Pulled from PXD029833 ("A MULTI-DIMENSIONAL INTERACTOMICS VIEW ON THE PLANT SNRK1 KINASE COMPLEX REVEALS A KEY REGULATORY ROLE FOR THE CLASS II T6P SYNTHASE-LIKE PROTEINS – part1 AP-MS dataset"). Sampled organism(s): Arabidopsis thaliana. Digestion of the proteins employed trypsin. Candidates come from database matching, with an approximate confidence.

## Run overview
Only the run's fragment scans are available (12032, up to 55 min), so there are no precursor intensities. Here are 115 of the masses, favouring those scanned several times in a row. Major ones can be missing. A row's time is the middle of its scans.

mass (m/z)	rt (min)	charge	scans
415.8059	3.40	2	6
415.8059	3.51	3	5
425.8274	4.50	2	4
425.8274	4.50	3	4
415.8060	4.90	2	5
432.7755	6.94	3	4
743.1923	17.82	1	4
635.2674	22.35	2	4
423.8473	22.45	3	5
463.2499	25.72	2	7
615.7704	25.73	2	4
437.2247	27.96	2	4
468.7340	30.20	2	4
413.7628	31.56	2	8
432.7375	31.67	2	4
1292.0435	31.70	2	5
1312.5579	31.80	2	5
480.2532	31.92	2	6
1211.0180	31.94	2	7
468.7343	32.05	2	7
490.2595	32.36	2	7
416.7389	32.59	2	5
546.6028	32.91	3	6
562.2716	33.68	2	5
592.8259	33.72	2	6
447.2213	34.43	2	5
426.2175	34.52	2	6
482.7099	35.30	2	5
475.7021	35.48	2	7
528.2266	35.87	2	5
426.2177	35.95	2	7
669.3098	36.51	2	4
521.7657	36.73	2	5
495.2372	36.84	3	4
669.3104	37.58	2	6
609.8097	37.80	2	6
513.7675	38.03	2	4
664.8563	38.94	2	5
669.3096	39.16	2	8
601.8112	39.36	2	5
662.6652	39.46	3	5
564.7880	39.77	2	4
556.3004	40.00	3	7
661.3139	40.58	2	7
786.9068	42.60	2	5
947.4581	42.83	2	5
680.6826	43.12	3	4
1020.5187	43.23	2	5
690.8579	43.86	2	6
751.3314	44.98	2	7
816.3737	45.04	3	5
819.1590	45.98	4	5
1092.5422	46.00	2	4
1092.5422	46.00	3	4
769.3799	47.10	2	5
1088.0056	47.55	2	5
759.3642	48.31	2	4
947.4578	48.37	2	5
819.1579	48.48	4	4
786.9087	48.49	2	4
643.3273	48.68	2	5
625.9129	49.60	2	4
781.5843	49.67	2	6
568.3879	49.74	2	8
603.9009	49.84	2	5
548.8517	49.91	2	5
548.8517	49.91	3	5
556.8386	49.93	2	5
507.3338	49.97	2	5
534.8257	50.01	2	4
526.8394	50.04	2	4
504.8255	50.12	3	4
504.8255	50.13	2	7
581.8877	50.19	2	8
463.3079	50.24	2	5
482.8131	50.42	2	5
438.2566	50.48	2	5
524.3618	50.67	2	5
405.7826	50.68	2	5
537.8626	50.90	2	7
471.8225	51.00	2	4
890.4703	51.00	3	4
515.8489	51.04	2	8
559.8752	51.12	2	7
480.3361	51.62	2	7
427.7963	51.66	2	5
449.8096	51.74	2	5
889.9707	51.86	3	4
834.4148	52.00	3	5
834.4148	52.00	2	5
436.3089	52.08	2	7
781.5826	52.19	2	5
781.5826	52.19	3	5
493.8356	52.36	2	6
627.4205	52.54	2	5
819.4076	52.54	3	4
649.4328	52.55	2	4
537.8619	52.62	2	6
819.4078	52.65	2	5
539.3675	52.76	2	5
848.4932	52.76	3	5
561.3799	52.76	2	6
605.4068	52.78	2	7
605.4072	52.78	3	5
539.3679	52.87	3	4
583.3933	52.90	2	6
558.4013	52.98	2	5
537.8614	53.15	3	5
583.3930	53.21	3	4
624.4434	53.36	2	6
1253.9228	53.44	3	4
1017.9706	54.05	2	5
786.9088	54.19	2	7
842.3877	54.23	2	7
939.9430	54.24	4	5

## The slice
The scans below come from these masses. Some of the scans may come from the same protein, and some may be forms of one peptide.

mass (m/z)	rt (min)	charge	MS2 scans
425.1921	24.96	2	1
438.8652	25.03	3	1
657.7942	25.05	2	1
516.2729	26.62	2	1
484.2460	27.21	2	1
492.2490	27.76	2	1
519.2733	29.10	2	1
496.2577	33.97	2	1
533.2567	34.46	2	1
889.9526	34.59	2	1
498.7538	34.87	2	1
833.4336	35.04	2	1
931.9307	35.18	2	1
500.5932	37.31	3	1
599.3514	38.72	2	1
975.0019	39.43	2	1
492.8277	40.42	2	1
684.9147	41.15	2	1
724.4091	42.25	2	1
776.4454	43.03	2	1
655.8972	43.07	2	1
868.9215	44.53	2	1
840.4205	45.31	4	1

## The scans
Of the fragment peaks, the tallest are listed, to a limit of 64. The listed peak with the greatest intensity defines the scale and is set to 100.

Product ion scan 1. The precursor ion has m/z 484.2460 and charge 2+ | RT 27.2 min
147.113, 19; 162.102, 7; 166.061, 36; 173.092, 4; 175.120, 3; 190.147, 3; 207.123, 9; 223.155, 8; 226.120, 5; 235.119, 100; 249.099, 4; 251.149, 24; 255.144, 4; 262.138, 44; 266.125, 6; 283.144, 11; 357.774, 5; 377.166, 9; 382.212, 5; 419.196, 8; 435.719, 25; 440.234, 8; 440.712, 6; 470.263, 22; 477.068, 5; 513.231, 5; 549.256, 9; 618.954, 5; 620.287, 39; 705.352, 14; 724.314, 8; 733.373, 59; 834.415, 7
Sequence: not identified

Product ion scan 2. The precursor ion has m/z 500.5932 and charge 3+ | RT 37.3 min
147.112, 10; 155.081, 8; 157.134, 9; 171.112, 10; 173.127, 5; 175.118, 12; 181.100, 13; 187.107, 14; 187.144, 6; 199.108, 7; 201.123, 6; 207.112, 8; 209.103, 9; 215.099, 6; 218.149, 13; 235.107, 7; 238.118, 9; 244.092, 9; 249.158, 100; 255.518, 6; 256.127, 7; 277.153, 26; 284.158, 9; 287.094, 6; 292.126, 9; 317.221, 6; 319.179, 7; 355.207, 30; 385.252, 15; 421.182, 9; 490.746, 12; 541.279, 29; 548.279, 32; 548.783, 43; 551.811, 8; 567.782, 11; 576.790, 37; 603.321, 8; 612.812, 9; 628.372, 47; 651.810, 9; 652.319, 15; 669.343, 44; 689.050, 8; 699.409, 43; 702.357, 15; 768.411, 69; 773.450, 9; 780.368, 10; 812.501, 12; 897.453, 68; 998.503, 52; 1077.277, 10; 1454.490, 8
Sequence: LYAGPTEVQWHAK
Conf.: 0.99
Lower-ranked matches: none
Source protein: ATP sulfurylase 4, chloroplastic (APS4, Q9S7D8) (or a close relative)
Peak annotations:
mz,ion
147.11,y1
155.08,internal GP
171.11,internal PT-CO
199.11,internal PT
201.12,y2-NH3
207.11,internal YA-CO
209.10,internal HA
218.15,y2
235.11,internal YA
238.12,internal GPT-H2O
249.16,a2
256.13,internal GPT
277.15,b2
292.13,internal YAG
355.21,y3
490.75,y8-H2O(2+)
548.28,y9(2+)
548.78,y9(2+)+i
567.78,y10-H2O(2+)
576.79,y10(2+)
652.32,y5-NH3
669.34,y5
768.41,y6
897.45,y7
998.50,y8

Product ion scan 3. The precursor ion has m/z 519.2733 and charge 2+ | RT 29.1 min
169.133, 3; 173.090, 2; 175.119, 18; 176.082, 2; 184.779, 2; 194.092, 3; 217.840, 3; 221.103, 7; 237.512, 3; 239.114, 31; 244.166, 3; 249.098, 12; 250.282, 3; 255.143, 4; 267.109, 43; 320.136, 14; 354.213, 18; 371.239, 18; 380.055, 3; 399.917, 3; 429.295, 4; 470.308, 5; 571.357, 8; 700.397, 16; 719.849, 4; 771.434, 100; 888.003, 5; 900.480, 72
Sequence: HEAETVPVR
Conf.: 0.99
Lower-ranked matches: none
Source protein: a variant or close relative of ATP sulfurylase 4, chloroplastic (APS4, Q9S7D8)
Peak annotations:
mz,ion
175.12,y1
239.11,a2
249.10,b2-H2O
267.11,b2
320.14,b3-H2O
354.21,y3-NH3
371.24,y3
470.31,y4
571.36,y5
700.40,y6
771.43,y7
900.48,y8

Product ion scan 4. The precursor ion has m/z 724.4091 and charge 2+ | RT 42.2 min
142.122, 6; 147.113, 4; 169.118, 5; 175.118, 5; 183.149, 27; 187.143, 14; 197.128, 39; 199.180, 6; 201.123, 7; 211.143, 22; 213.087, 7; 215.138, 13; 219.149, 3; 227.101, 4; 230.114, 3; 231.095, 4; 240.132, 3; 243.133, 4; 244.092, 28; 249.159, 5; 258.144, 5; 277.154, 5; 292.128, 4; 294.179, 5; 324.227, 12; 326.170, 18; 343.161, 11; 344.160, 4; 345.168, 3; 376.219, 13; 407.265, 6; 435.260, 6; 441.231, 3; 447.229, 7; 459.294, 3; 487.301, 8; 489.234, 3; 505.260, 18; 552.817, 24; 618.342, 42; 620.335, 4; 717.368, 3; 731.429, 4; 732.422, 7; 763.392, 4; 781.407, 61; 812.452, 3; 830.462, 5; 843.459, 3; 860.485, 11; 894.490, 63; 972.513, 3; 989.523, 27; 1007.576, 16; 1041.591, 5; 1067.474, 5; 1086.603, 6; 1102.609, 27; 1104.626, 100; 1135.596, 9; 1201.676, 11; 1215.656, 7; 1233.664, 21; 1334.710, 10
Sequence: ITEPIIYIETQK
Conf.: 0.99
Lower-ranked matches: none
Source protein: 26S proteasome non-ATPase regulatory subunit 13 homolog A (RPN9A, Q8RWF0)
Peak annotations:
mz,ion
147.11,y1
183.15,internal PI-CO
187.14,a2
197.13,b2-H2O
211.14,internal PI
213.09,internal TE-H2O
215.14,b2
227.10,internal EP
230.11,internal TQ
231.10,internal TE
243.13,internal IE
249.16,internal IY-CO
258.14,y2-NH3
277.15,internal IY
324.23,internal PII
326.17,b3-H2O
376.22,y3
441.23,b4
505.26,y4
552.82,y9(2+)
618.34,y5
763.39,y6-H2O
781.41,y6
812.45,b7-H2O
830.46,b7
894.49,y7
1007.58,y8
1104.63,y9
1215.66,y10-H2O
1233.66,y10
1334.71,y11

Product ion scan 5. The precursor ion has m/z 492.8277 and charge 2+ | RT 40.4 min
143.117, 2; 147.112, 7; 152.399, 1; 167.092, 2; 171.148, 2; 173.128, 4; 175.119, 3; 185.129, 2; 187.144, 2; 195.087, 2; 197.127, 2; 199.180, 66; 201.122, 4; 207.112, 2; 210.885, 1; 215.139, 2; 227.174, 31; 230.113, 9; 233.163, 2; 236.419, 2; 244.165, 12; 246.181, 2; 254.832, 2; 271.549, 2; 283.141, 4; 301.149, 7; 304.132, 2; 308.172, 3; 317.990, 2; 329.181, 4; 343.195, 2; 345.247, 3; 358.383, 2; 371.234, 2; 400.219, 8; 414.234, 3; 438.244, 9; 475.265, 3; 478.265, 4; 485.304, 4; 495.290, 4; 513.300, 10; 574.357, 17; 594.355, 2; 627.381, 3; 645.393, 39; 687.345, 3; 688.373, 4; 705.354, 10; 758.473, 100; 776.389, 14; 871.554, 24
Sequence: ILLATQVVK
Conf.: 0.99
Lower-ranked matches: none
Source protein: T-complex protein 1 subunit epsilon (CCT5, O04450)
Peak annotations:
mz,ion
147.11,y1
185.13,internal LA
199.18,a2
227.17,b2
230.11,internal TQ
246.18,y2
283.14,internal ATQ-H2O
301.15,internal ATQ
329.18,internal TQV
345.25,y3
371.23,y7-NH3(2+)
400.22,internal ATQV
414.23,internal LATQ
574.36,y5
627.38,y6-H2O
645.39,y6
758.47,y7
871.55,y8

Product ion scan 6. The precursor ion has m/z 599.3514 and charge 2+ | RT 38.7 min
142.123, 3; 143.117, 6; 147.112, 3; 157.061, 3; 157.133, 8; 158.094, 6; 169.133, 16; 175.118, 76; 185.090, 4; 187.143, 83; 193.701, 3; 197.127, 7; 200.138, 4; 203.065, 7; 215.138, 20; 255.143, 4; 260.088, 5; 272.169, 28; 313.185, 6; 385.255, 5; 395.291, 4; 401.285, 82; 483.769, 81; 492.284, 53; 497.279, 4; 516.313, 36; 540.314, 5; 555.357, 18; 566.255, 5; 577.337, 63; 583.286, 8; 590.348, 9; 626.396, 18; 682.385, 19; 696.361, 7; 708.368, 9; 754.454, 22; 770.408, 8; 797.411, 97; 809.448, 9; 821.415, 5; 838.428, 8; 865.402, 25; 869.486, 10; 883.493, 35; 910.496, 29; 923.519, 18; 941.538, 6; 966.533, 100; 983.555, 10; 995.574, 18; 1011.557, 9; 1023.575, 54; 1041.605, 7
Sequence: TLPVRDDLLR
Conf.: 0.98
Lower-ranked matches: none
Source protein: Probable alpha,alpha-trehalose-phosphate synthase [UDP-forming] 9 (TPS9, Q9LRA7)
Peak annotations:
mz,ion
158.09,y1-NH3
175.12,y1
187.14,a2
197.13,b2-H2O
215.14,b2
401.29,y3
483.77,y8-NH3(2+)
492.28,y8(2+)
516.31,y4
540.31,y9-NH3(2+)
590.35,p-H2O(2+)
682.39,b6
696.36,internal PVRDDL
770.41,y6-NH3
797.41,b7
869.49,y7-NH3
910.50,b8
966.53,y8-NH3
983.56,y8
1023.58,b9
Likely also present: ALQEQAGLIPR, 2+, precursor 598.34. Ions: y2 272.17, b3 313.19, y3 385.26, y5 555.36, y6 626.40, y7 754.45, y8 883.49, y9 1011.56

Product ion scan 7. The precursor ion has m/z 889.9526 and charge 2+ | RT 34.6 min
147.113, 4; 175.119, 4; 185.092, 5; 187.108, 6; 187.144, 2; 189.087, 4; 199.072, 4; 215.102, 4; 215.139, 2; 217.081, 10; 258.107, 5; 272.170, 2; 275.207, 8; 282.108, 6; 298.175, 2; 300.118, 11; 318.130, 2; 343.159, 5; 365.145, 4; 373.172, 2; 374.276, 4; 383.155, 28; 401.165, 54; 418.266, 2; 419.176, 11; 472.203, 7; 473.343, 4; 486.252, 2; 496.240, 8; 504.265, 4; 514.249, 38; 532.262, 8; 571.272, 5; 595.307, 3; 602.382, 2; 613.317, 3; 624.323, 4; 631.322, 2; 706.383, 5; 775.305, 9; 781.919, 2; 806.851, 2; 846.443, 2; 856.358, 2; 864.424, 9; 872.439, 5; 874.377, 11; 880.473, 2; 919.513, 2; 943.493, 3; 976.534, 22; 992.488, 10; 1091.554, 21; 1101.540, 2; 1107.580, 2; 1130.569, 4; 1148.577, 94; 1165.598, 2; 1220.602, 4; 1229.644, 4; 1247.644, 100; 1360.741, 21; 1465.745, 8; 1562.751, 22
Sequence: DTTTIVGDGSTEEVVKK
Conf.: 0.99
Lower-ranked matches: none
Source protein: Chaperonin 60 subunit beta 3, chloroplastic (CPN60B3, C0Z361)
Peak annotations:
mz,ion
147.11,y1
187.14,internal TI-CO
189.09,a2
199.07,b2-H2O
215.14,internal TI
217.08,b2
275.21,y2
300.12,b3-H2O
318.13,b3
374.28,y3
401.17,b4-H2O
419.18,b4
473.34,y4
504.27,a5
514.25,b5-H2O
532.26,b5
602.38,y5
613.32,b6-H2O
624.32,y12(2+)
631.32,b6
781.92,y15(2+)
919.51,y8
976.53,y9
1091.55,y10
1130.57,y11-H2O
1148.58,y11
1229.64,y12-H2O
1247.64,y12
1360.74,y13

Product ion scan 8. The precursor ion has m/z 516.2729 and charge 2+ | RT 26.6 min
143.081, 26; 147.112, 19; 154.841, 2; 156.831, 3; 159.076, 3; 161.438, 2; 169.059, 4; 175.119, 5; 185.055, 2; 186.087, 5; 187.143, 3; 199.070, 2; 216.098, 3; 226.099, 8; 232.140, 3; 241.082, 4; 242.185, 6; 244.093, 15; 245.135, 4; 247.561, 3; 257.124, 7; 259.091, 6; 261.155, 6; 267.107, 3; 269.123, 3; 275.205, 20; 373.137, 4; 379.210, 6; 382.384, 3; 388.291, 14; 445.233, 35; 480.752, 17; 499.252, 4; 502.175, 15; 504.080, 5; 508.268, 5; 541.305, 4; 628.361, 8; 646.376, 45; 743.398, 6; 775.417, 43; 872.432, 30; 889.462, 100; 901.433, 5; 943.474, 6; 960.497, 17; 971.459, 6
Sequence: AANEEELKK
Conf.: 0.99
Lower-ranked matches: none
Source protein: 26S proteasome non-ATPase regulatory subunit 6 homolog (RPN7, Q93Y35)
Peak annotations:
mz,ion
143.08,b2
147.11,y1
186.09,internal AN
216.10,internal NE-CO
241.08,internal EE-H2O
242.19,internal LK
244.09,internal NE
257.12,b3
259.09,internal EE
275.21,y2
373.14,internal NEE
379.21,y6-H2O(2+)
388.29,y3
445.23,y7(2+)
480.75,y8(2+)
502.18,internal NEEE
628.36,y5-H2O
646.38,y5
775.42,y6
872.43,y7-NH3
889.46,y7
943.47,y8-NH3
960.50,y8

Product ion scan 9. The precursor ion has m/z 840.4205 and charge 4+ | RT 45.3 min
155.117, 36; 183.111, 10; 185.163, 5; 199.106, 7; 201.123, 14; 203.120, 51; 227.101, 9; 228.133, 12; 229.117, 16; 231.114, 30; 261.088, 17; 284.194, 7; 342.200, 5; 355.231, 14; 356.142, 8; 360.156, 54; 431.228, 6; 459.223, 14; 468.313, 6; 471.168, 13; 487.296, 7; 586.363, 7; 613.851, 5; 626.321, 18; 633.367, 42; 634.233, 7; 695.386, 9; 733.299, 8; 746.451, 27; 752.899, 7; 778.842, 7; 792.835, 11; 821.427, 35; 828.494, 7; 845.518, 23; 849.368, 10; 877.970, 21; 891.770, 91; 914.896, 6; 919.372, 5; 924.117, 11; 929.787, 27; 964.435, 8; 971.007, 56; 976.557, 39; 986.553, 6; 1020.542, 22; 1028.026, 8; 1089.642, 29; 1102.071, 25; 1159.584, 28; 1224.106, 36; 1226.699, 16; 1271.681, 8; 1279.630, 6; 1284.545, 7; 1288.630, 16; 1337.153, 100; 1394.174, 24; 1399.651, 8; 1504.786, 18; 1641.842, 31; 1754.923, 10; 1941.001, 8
Sequence: VMEVINPEEDYVWIHDYHLMVLPTFLR
Conf.: 0.99
Lower-ranked matches: none
Source protein: Probable alpha,alpha-trehalose-phosphate synthase [UDP-forming] 9 (TPS9, Q9LRA7)
Peak annotations:
mz,ion
199.11,internal PT
201.12,internal EV-CO
203.12,a2
227.10,internal PE
228.13,internal IN
229.12,internal EV
231.11,b2
261.09,internal ME
342.20,internal EVI
356.14,internal PEE
360.16,b3
431.23,a4
459.22,b4
471.17,internal PEED
613.85,y10(2+)
633.37,y5
634.23,internal PEEDY
695.39,y11(2+)
733.30,internal PEEDYV
746.45,y6
752.90,y12(2+)
821.43,y13(2+)
828.49,y7-NH3
845.52,y7
877.97,y14(2+)
891.77,y21(3+)
929.79,y22(3+)
971.01,y15(2+)
976.56,y8
1020.54,y16(2+)
1089.64,y9
1102.07,y17(2+)
1159.58,y18(2+)
1224.11,y19(2+)
1226.70,y10
1279.63,y20-H2O(2+)
1288.63,y20(2+)
1337.15,y21(2+)
1394.17,y22(2+)
1504.79,y12
1641.84,y13
1754.92,y14
1941.00,y15

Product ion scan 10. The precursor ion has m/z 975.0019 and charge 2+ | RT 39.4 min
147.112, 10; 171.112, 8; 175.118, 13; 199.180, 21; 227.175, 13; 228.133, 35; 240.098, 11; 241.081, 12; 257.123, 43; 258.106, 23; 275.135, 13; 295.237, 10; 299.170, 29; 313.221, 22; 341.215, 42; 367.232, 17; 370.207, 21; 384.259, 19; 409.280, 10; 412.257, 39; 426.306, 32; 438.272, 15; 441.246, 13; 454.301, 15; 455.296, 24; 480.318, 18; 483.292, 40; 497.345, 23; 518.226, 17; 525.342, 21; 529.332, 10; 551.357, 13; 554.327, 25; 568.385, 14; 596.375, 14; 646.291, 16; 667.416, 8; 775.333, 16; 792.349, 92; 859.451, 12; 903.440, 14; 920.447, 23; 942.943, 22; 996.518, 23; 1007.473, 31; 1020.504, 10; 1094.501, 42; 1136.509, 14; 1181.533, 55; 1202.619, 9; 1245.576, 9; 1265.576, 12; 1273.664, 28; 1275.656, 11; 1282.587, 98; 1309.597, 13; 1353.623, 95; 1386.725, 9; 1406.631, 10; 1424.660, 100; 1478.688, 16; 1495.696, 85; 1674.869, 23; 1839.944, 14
Sequence: LLGGLAAATSSSKPEYQQQ
Conf.: 0.99
Lower-ranked matches: none
Source protein: Probable alpha,alpha-trehalose-phosphate synthase [UDP-forming] 9 (TPS9, Q9LRA7)
Peak annotations:
mz,ion
171.11,internal LG
199.18,a2
227.18,b2
228.13,internal LGG
257.12,y2-H2O
258.11,y2-NH3
275.14,y2
299.17,internal GGLA
313.22,a4
341.22,b4
426.31,a5
454.30,b5
497.35,a6
518.23,internal PEYQ
525.34,b6
596.38,b7
667.42,b8
775.33,y6-NH3
792.35,y6
920.45,y7
1007.47,y8
1094.50,y9
1181.53,y10
1265.58,y11-NH3
1282.59,y11
1353.62,y12
1406.63,y13-H2O
1424.66,y13
1478.69,y14-NH3
1495.70,y14
1674.87,b17

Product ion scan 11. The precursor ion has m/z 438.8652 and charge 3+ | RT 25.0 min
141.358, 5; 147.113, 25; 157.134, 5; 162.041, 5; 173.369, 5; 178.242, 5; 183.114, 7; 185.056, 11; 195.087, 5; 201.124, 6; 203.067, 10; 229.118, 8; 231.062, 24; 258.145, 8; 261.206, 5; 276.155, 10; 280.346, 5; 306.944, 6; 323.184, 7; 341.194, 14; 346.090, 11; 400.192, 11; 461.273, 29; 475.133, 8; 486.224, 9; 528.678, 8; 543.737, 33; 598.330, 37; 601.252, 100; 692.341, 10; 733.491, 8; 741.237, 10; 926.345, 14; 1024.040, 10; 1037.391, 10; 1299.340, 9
Sequence: IDDDEEHGKEK
Conf.: 0.99
Lower-ranked matches: none
Source protein: Surfeit locus protein 6 (AN1_LOCUS21330, A0A654FYJ4)
Peak annotations:
mz,ion
147.11,y1
195.09,internal HG
201.12,a2
203.07,internal DD-CO
229.12,b2
231.06,internal DD
258.15,y2-H2O
276.16,y2
323.18,internal HGK
346.09,internal DDD
461.27,y4
475.13,internal DDDE
486.22,y8(2+)
543.74,y9(2+)
598.33,y5
601.25,y10(2+)

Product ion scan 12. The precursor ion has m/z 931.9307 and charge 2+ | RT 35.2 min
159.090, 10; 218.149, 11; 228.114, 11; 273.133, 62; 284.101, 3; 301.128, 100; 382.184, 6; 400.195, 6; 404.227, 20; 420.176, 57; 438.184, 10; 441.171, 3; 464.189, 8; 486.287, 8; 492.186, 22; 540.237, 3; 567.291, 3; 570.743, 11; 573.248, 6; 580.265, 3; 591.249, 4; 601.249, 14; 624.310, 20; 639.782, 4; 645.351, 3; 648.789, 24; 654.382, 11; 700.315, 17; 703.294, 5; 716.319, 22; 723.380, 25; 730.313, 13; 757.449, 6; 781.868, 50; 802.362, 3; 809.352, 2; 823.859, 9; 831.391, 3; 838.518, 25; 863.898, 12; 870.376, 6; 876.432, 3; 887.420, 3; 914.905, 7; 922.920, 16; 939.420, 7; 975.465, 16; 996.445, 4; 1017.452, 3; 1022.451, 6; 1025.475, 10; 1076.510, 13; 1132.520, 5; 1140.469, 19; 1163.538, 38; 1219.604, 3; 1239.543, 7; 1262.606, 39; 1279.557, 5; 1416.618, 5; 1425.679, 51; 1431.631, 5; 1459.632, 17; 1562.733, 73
Sequence: HYHYVSTHDVGYWAK
Conf.: 0.99
Lower-ranked matches: none
Source protein: Probable alpha,alpha-trehalose-phosphate synthase [UDP-forming] 9 (TPS9, Q9LRA7)
Peak annotations:
mz,ion
159.09,W immonium
218.15,y2
273.13,a2
301.13,b2
400.20,internal HYV
404.23,y3
420.18,b3-H2O
438.18,b3
441.17,internal STHD
464.19,internal YHY
567.29,y4
570.74,b9(2+)
601.25,b4
624.31,y5
639.78,b11-H2O(2+)
648.79,b11(2+)
700.32,b5
723.38,y6
730.31,b12(2+)
781.87,y13(2+)
870.38,b7-H2O
922.92,p-H2O(2+)
975.47,y8
1076.51,y9
1140.47,b9
1163.54,y10
1239.54,b10
1262.61,y11
1425.68,y12
1431.63,a12
1459.63,b12
1562.73,y13

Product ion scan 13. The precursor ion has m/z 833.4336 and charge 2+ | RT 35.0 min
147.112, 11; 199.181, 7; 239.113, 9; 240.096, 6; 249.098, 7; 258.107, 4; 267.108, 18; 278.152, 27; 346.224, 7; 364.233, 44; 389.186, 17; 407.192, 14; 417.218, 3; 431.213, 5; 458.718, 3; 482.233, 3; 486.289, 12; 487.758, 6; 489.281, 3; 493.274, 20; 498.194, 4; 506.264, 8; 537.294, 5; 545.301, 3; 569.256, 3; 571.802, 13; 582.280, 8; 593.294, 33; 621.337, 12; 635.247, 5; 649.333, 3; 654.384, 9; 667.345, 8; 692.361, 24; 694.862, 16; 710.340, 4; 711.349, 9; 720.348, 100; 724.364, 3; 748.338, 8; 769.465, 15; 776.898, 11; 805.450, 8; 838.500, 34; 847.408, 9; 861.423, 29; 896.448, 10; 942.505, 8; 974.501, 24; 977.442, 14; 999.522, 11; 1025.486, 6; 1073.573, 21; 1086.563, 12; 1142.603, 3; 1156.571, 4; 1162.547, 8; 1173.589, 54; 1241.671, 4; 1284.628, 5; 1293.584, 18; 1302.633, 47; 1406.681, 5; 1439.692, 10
Sequence: LLHESSGHIVSVEMK
Conf.: 0.99
Lower-ranked matches: none
Source protein: Small nuclear ribonucleoprotein SmD3a (SMD3A, Q9S7E6)
Peak annotations:
mz,ion
147.11,y1
199.18,a2
239.11,internal HE-CO
249.10,internal HE-H2O
267.11,internal HE
278.15,y2
346.22,b3-H2O
364.23,b3
389.19,y3-H2O
407.19,y3
431.21,b8(2+)
487.76,b9(2+)
493.27,b4
506.26,y4
537.29,b10(2+)
571.80,b11-H2O(2+)
593.29,y5
621.34,b12-H2O(2+)
649.33,b6-H2O
667.35,b6
692.36,y6
694.86,b13(2+)
711.35,y13-H2O(2+)
720.35,y13(2+)
724.36,b7
776.90,y14(2+)
805.45,y7
861.42,b8
942.51,y8
974.50,b9
999.52,y9
1073.57,b10
1086.56,y10
1142.60,b11-H2O
1156.57,y11-NH3
1173.59,y11
1241.67,b12-H2O
1284.63,y12-H2O
1302.63,y12
1439.69,y13

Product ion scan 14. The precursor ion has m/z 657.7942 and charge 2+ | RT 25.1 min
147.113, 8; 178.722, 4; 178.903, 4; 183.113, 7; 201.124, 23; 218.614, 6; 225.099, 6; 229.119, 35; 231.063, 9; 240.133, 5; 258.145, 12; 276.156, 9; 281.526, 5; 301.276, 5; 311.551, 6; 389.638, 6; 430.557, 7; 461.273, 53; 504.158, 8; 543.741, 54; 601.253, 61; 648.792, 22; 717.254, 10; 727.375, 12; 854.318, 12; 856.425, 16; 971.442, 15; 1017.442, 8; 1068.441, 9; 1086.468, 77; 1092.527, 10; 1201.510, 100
The same neutral mass as scan 11, at another charge and at about the same time. Recurring here: that scan's b2, y1, y2, y4, y9(2+) and y10(2+).
Sequence: IDDDEEHGKEK
Conf.: 0.99
Lower-ranked matches: none
Source protein: Surfeit locus protein 6 (AN1_LOCUS21330, A0A654FYJ4)
Peak annotations:
mz,ion
147.11,y1
201.12,a2
229.12,b2
231.06,internal DD
258.15,y2-H2O
276.16,y2
461.27,y4
543.74,y9(2+)
601.25,y10(2+)
648.79,p-H2O(2+)
717.25,b6
727.38,y6
854.32,b7
856.43,y7
971.44,y8
1086.47,y9
1201.51,y10

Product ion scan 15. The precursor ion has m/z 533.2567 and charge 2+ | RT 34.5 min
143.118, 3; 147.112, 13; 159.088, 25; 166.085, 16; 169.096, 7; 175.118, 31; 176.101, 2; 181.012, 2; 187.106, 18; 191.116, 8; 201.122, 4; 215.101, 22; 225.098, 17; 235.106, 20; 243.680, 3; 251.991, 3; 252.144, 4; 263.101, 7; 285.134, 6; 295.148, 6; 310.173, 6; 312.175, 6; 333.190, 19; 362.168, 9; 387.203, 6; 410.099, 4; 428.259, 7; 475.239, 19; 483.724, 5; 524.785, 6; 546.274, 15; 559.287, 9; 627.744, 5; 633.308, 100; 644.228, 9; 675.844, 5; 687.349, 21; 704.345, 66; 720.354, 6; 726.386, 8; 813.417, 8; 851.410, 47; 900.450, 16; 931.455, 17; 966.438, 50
Sequence: VDFASAYHR
Conf.: 0.99
Lower-ranked matches: none
Source protein: Leucine--tRNA ligase, cytoplasmic (At1g09620, F4I116)
Peak annotations:
mz,ion
175.12,y1
187.11,a2
215.10,b2
235.11,internal AY
263.10,internal DF
295.15,y2-NH3
312.18,y2
362.17,b3
475.24,y3
483.72,y8(2+)
546.27,y4
633.31,y5
704.35,y6
851.41,y7
966.44,y8

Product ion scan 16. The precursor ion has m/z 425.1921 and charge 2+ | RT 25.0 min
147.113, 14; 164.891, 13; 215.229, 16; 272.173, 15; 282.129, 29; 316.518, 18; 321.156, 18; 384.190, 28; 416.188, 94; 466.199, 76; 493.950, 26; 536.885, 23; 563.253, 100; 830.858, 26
Sequence: QGTPGM[+15.9949]DK
Conf.: 0.90
Lower-ranked matches: none
Source protein: Probable alpha,alpha-trehalose-phosphate synthase [UDP-forming] 9 (TPS9, Q9LRA7)
Peak annotations:
mz,ion
147.11,y1
282.13,y5(2+)
384.19,b4
416.19,p-H2O(2+)
466.20,y4
563.25,y5

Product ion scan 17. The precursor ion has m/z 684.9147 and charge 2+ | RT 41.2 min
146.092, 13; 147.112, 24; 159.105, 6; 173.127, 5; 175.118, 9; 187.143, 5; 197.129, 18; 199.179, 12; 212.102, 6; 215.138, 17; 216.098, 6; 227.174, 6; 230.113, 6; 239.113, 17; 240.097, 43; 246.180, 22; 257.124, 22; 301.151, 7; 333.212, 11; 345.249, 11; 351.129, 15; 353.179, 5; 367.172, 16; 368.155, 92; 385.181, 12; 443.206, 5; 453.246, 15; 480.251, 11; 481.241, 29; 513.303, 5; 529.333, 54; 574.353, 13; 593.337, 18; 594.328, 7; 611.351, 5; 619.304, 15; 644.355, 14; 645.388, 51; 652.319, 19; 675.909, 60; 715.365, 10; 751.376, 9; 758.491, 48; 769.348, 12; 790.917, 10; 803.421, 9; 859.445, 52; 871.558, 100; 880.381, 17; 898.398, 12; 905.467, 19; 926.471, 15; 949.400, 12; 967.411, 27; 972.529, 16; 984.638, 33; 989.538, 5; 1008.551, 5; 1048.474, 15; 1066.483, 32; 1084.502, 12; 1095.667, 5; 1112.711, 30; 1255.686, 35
Compared with scan 5, this peptide measures about 384.17 Da heavier. The peaks in common include that scan's y1, y2, y3, y5, y6 and y8. Moved by the same mass: scan 5's b2 to 611.35 (b5 here).
Sequence: QQQILLATQVVK
Conf.: 0.99
Lower-ranked matches: none
Source protein: T-complex protein 1 subunit epsilon (CCT5, O04450)
Peak annotations:
mz,ion
147.11,y1
199.18,internal IL-CO
212.10,internal TQ-H2O
227.17,internal IL
230.11,internal TQ
239.11,b2-H2O
240.10,b2-NH3
246.18,y2
257.12,b2
301.15,internal ATQ
345.25,y3
367.17,b3-H2O
368.16,b3-NH3
385.18,b3
480.25,b4-H2O
481.24,b4-NH3
574.35,y5
593.34,b5-H2O
594.33,b5-NH3
611.35,b5
645.39,y6
675.91,p-H2O(2+)
871.56,y8
984.64,y9
1095.67,y10-NH3
1112.71,y10

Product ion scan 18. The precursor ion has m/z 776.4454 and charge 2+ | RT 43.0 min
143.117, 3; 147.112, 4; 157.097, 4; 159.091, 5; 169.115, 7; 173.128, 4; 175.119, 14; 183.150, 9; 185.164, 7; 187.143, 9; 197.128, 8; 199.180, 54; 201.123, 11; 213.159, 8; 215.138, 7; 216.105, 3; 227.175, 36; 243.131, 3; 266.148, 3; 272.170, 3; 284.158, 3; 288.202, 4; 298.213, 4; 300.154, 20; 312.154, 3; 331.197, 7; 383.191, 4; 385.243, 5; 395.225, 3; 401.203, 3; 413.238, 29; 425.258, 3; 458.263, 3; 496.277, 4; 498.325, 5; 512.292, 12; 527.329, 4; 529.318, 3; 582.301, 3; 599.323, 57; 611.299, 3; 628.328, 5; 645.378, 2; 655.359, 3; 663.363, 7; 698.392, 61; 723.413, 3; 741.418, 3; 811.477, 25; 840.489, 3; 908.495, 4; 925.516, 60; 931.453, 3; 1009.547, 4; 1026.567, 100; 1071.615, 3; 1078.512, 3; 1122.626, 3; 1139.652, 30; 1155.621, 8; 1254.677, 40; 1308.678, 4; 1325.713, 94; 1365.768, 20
Sequence: LIADLTNLVSSHIR
Conf.: 0.99
Lower-ranked matches: none
Source protein: Kinesin-like protein KIN-5C (KIN5C, P82266)
Peak annotations:
mz,ion
175.12,y1
185.16,internal LV-CO
187.14,internal LT-CO
197.13,internal LT-H2O
199.18,a2
213.16,internal LV
215.14,internal LT
227.18,b2
288.20,y2
298.21,b3
300.15,internal IAD
385.24,a4
395.23,b4-H2O
401.20,internal ADLT
413.24,b4
425.26,y3
512.29,y4
582.30,y5-NH3
599.32,y5
663.36,y12(2+)
698.39,y6
741.42,b7
811.48,y7
908.50,y8-NH3
925.52,y8
1009.55,y9-NH3
1026.57,y9
1122.63,y10-NH3
1139.65,y10
1254.68,y11
1308.68,y12-NH3
1325.71,y12

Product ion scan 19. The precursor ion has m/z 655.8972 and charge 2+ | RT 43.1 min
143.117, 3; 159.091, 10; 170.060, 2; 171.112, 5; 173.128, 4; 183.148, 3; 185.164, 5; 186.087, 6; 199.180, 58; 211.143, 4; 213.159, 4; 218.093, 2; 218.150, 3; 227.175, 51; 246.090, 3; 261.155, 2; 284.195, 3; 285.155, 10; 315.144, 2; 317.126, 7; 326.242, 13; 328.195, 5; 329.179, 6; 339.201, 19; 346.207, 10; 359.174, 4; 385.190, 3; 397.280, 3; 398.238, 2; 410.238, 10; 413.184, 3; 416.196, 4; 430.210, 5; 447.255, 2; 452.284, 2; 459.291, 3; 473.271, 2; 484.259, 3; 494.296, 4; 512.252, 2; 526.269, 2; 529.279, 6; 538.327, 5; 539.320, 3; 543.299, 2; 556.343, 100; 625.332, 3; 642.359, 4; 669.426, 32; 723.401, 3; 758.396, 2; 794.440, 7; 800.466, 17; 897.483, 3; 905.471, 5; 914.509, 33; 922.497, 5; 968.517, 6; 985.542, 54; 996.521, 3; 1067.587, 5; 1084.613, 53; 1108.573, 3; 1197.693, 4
Sequence: IIVANMLPLQAK
Conf.: 0.99
Lower-ranked matches: none
Source protein: Probable alpha,alpha-trehalose-phosphate synthase [UDP-forming] 9 (TPS9, Q9LRA7)
Peak annotations:
mz,ion
143.12,internal VA-CO
171.11,internal VA
183.15,internal LP-CO
185.16,internal IV-CO
186.09,internal AN
199.18,a2
211.14,internal LP
213.16,internal IV
218.09,internal NM-CO
218.15,y2
227.18,b2
246.09,internal NM
284.20,internal IVA
285.16,internal VAN
317.13,internal ANM
326.24,b3
328.20,y3-H2O
329.18,y3-NH3
339.20,internal PLQ
346.21,y3
359.17,internal NML
397.28,b4
398.24,internal IVAN
410.24,internal PLQA
416.20,internal VANM
430.21,internal ANML
452.28,internal LPLQ
459.29,y4
494.30,b5-NH3
539.32,y5-NH3
556.34,y5
625.33,b6-NH3
642.36,b6
669.43,y6
800.47,y7
897.48,y8-NH3
914.51,y8
968.52,y9-NH3
985.54,y9
1067.59,y10-NH3
1084.61,y10
1197.69,y11
Likely also present: SLWQAYLSVNK, 2+, precursor 654.85. Ions: y2 261.16, y4 447.26, y6 723.40, y7 794.44, y8 922.50, y9 1108.57

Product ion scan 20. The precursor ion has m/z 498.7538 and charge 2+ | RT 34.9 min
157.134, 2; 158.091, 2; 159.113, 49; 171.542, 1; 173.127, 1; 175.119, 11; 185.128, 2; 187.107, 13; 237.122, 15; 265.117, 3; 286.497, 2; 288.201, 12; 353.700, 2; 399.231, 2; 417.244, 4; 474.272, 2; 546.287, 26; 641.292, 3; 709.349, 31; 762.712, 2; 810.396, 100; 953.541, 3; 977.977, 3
Sequence: SVTYEELR
Conf.: 0.99
Lower-ranked matches: none
Source protein: Surfeit locus protein 6 (AN1_LOCUS21330, A0A654FYJ4)
Peak annotations:
mz,ion
158.09,y1-NH3
159.11,a2
175.12,y1
187.11,b2
237.12,internal TY-CO
265.12,internal TY
288.20,y2
399.23,y3-H2O
417.24,y3
546.29,y4
709.35,y5
810.40,y6

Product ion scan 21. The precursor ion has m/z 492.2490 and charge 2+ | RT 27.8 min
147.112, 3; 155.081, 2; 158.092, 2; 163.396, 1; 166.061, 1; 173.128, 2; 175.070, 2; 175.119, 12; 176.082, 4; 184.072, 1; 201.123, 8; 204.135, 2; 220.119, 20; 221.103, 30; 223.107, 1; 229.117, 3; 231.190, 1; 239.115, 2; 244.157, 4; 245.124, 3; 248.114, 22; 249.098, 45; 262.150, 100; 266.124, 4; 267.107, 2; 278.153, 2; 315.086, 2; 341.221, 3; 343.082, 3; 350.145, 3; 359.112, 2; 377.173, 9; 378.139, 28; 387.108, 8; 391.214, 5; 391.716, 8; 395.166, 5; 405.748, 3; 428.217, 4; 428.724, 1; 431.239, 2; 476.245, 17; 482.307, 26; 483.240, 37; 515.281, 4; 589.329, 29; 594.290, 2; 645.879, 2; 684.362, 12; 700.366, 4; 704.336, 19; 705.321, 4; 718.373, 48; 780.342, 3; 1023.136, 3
Sequence: QHELVDSR
Conf.: 0.99
Lower-ranked matches: none
Source protein: Kinesin-like protein KIN-5C (KIN5C, P82266)
Peak annotations:
mz,ion
158.09,y1-NH3
175.12,y1
239.12,internal HE-CO
245.12,y2-NH3
248.11,b2-H2O
249.10,b2-NH3
262.15,y2
266.12,b2
267.11,internal HE
377.17,y3
378.14,b3-NH3
395.17,b3
428.22,y7(2+)
476.25,y4
483.24,p-H2O(2+)
589.33,y5
700.37,y6-H2O
704.34,b6-H2O
705.32,b6-NH3
718.37,y6

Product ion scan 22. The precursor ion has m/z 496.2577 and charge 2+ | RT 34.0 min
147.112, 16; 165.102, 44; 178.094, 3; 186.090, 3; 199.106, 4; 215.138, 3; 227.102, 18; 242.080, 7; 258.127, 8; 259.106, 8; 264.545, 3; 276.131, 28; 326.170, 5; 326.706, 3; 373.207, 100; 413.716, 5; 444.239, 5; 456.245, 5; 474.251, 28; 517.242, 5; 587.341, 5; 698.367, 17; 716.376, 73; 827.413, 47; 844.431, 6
Sequence: FQELTPEK
Conf.: 0.99
Lower-ranked matches: none
Source protein: T-complex protein 1 subunit epsilon (CCT5, O04450)
Peak annotations:
mz,ion
147.11,y1
199.11,internal TP
215.14,internal LT
227.10,internal PE
258.13,b2-H2O
259.11,b2-NH3
276.13,b2
373.21,y3
413.72,y7-H2O(2+)
456.25,y4-H2O
474.25,y4
587.34,y5
698.37,y6-H2O
716.38,y6
827.41,y7-NH3
844.43,y7

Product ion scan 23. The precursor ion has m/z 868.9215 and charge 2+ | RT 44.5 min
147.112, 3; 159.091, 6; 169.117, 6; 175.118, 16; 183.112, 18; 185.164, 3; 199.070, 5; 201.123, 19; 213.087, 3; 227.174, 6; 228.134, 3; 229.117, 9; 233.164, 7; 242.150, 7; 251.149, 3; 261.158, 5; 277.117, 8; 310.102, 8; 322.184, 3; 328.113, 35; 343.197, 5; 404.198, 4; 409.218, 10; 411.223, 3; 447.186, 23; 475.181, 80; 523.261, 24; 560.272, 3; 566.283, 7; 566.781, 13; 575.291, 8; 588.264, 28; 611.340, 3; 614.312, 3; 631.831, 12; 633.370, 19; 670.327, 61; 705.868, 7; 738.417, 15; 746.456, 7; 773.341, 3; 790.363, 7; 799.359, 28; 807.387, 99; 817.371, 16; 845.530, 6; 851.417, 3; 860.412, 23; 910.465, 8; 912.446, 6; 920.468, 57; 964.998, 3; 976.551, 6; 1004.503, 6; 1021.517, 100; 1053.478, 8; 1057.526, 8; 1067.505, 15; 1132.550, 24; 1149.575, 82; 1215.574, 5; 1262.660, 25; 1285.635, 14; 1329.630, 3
Sequence: [-17.0265]-QSEFLQTLHFNSFR
Conf.: 0.99
Lower-ranked matches: none
Source protein: ATP sulfurylase 4, chloroplastic (APS4, Q9S7D8)
Peak annotations:
mz,ion
175.12,y1
199.07,b2
233.16,internal FL-CO
242.15,internal LQ
251.15,internal LH
261.16,internal FL
277.12,internal EF
310.10,b3-H2O
322.18,y2
328.11,b3
343.20,internal LQT
409.22,y3
447.19,a4
475.18,b4
523.26,y4
560.27,a5
566.28,y9-H2O(2+)
566.78,y9-NH3(2+)
575.29,y9(2+)
588.26,b5
631.83,y10(2+)
670.33,y5
790.36,y6-NH3
799.36,b7-H2O
807.39,y6
817.37,b7
860.41,p-NH3(2+)
912.45,b8-H2O
920.47,y7
1021.52,y8
1067.51,b9
1132.55,y9-NH3
1149.58,y9
1262.66,y10

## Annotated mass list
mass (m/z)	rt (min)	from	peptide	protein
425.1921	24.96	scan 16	QGTPGM[+15.9949]DK	TPS9
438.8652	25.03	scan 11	IDDDEEHGKEK	Surfeit locus protein 6 (A0A654FYJ4)
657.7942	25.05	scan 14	IDDDEEHGKEK	Surfeit locus protein 6 (A0A654FYJ4)
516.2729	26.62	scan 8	AANEEELKK	RPN7
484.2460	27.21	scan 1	no label	-
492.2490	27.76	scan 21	QHELVDSR	KIN5C
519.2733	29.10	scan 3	HEAETVPVR	a variant or close relative of APS4
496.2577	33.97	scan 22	FQELTPEK	CCT5
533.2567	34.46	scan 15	VDFASAYHR	At1g09620
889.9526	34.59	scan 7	DTTTIVGDGSTEEVVKK	CPN60B3
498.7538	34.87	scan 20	SVTYEELR	Surfeit locus protein 6 (A0A654FYJ4)
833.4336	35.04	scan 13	LLHESSGHIVSVEMK	SMD3A
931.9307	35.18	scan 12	HYHYVSTHDVGYWAK	TPS9
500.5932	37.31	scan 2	LYAGPTEVQWHAK	APS4 (or a close relative)
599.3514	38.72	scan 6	TLPVRDDLLR	TPS9
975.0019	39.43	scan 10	LLGGLAAATSSSKPEYQQQ	TPS9
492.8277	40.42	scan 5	ILLATQVVK	CCT5
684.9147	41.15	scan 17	QQQILLATQVVK	CCT5
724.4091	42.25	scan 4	ITEPIIYIETQK	RPN9A
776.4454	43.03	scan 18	LIADLTNLVSSHIR	KIN5C
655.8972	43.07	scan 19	IIVANMLPLQAK	TPS9
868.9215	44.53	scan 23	[-17.0265]-QSEFLQTLHFNSFR	APS4
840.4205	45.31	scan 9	VMEVINPEEDYVWIHDYHLMVLPTFLR	TPS9

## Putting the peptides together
- Scans 2, 3 and 23: 3 peptides of ATP sulfurylase 4, chloroplastic (APS4, Q9S7D8) or of its close relatives.
- Scans 5, 17 and 22: 3 peptides of T-complex protein 1 subunit epsilon (CCT5, O04450). These scans cover residues 341-348 and 510-521 of its 535 residues.
- Scans 6, 9, 10, 12, 16 and 19: 6 peptides of Probable alpha,alpha-trehalose-phosphate synthase [UDP-forming] 9 (TPS9, Q9LRA7). These scans cover residues 62-73, 191-217, 241-250, 455-462, 524-538 and 835-853 of its 867 residues.
- Scans 11, 14 and 20: 2 peptides of Surfeit locus protein 6 (AN1_LOCUS21330, A0A654FYJ4). These scans cover residues 163-170 and 244-254 of its 386 residues.
- Scans 18 and 21: 2 peptides of Kinesin-like protein KIN-5C (KIN5C, P82266). These scans cover residues 736-749 and 751-758 of its 1009 residues.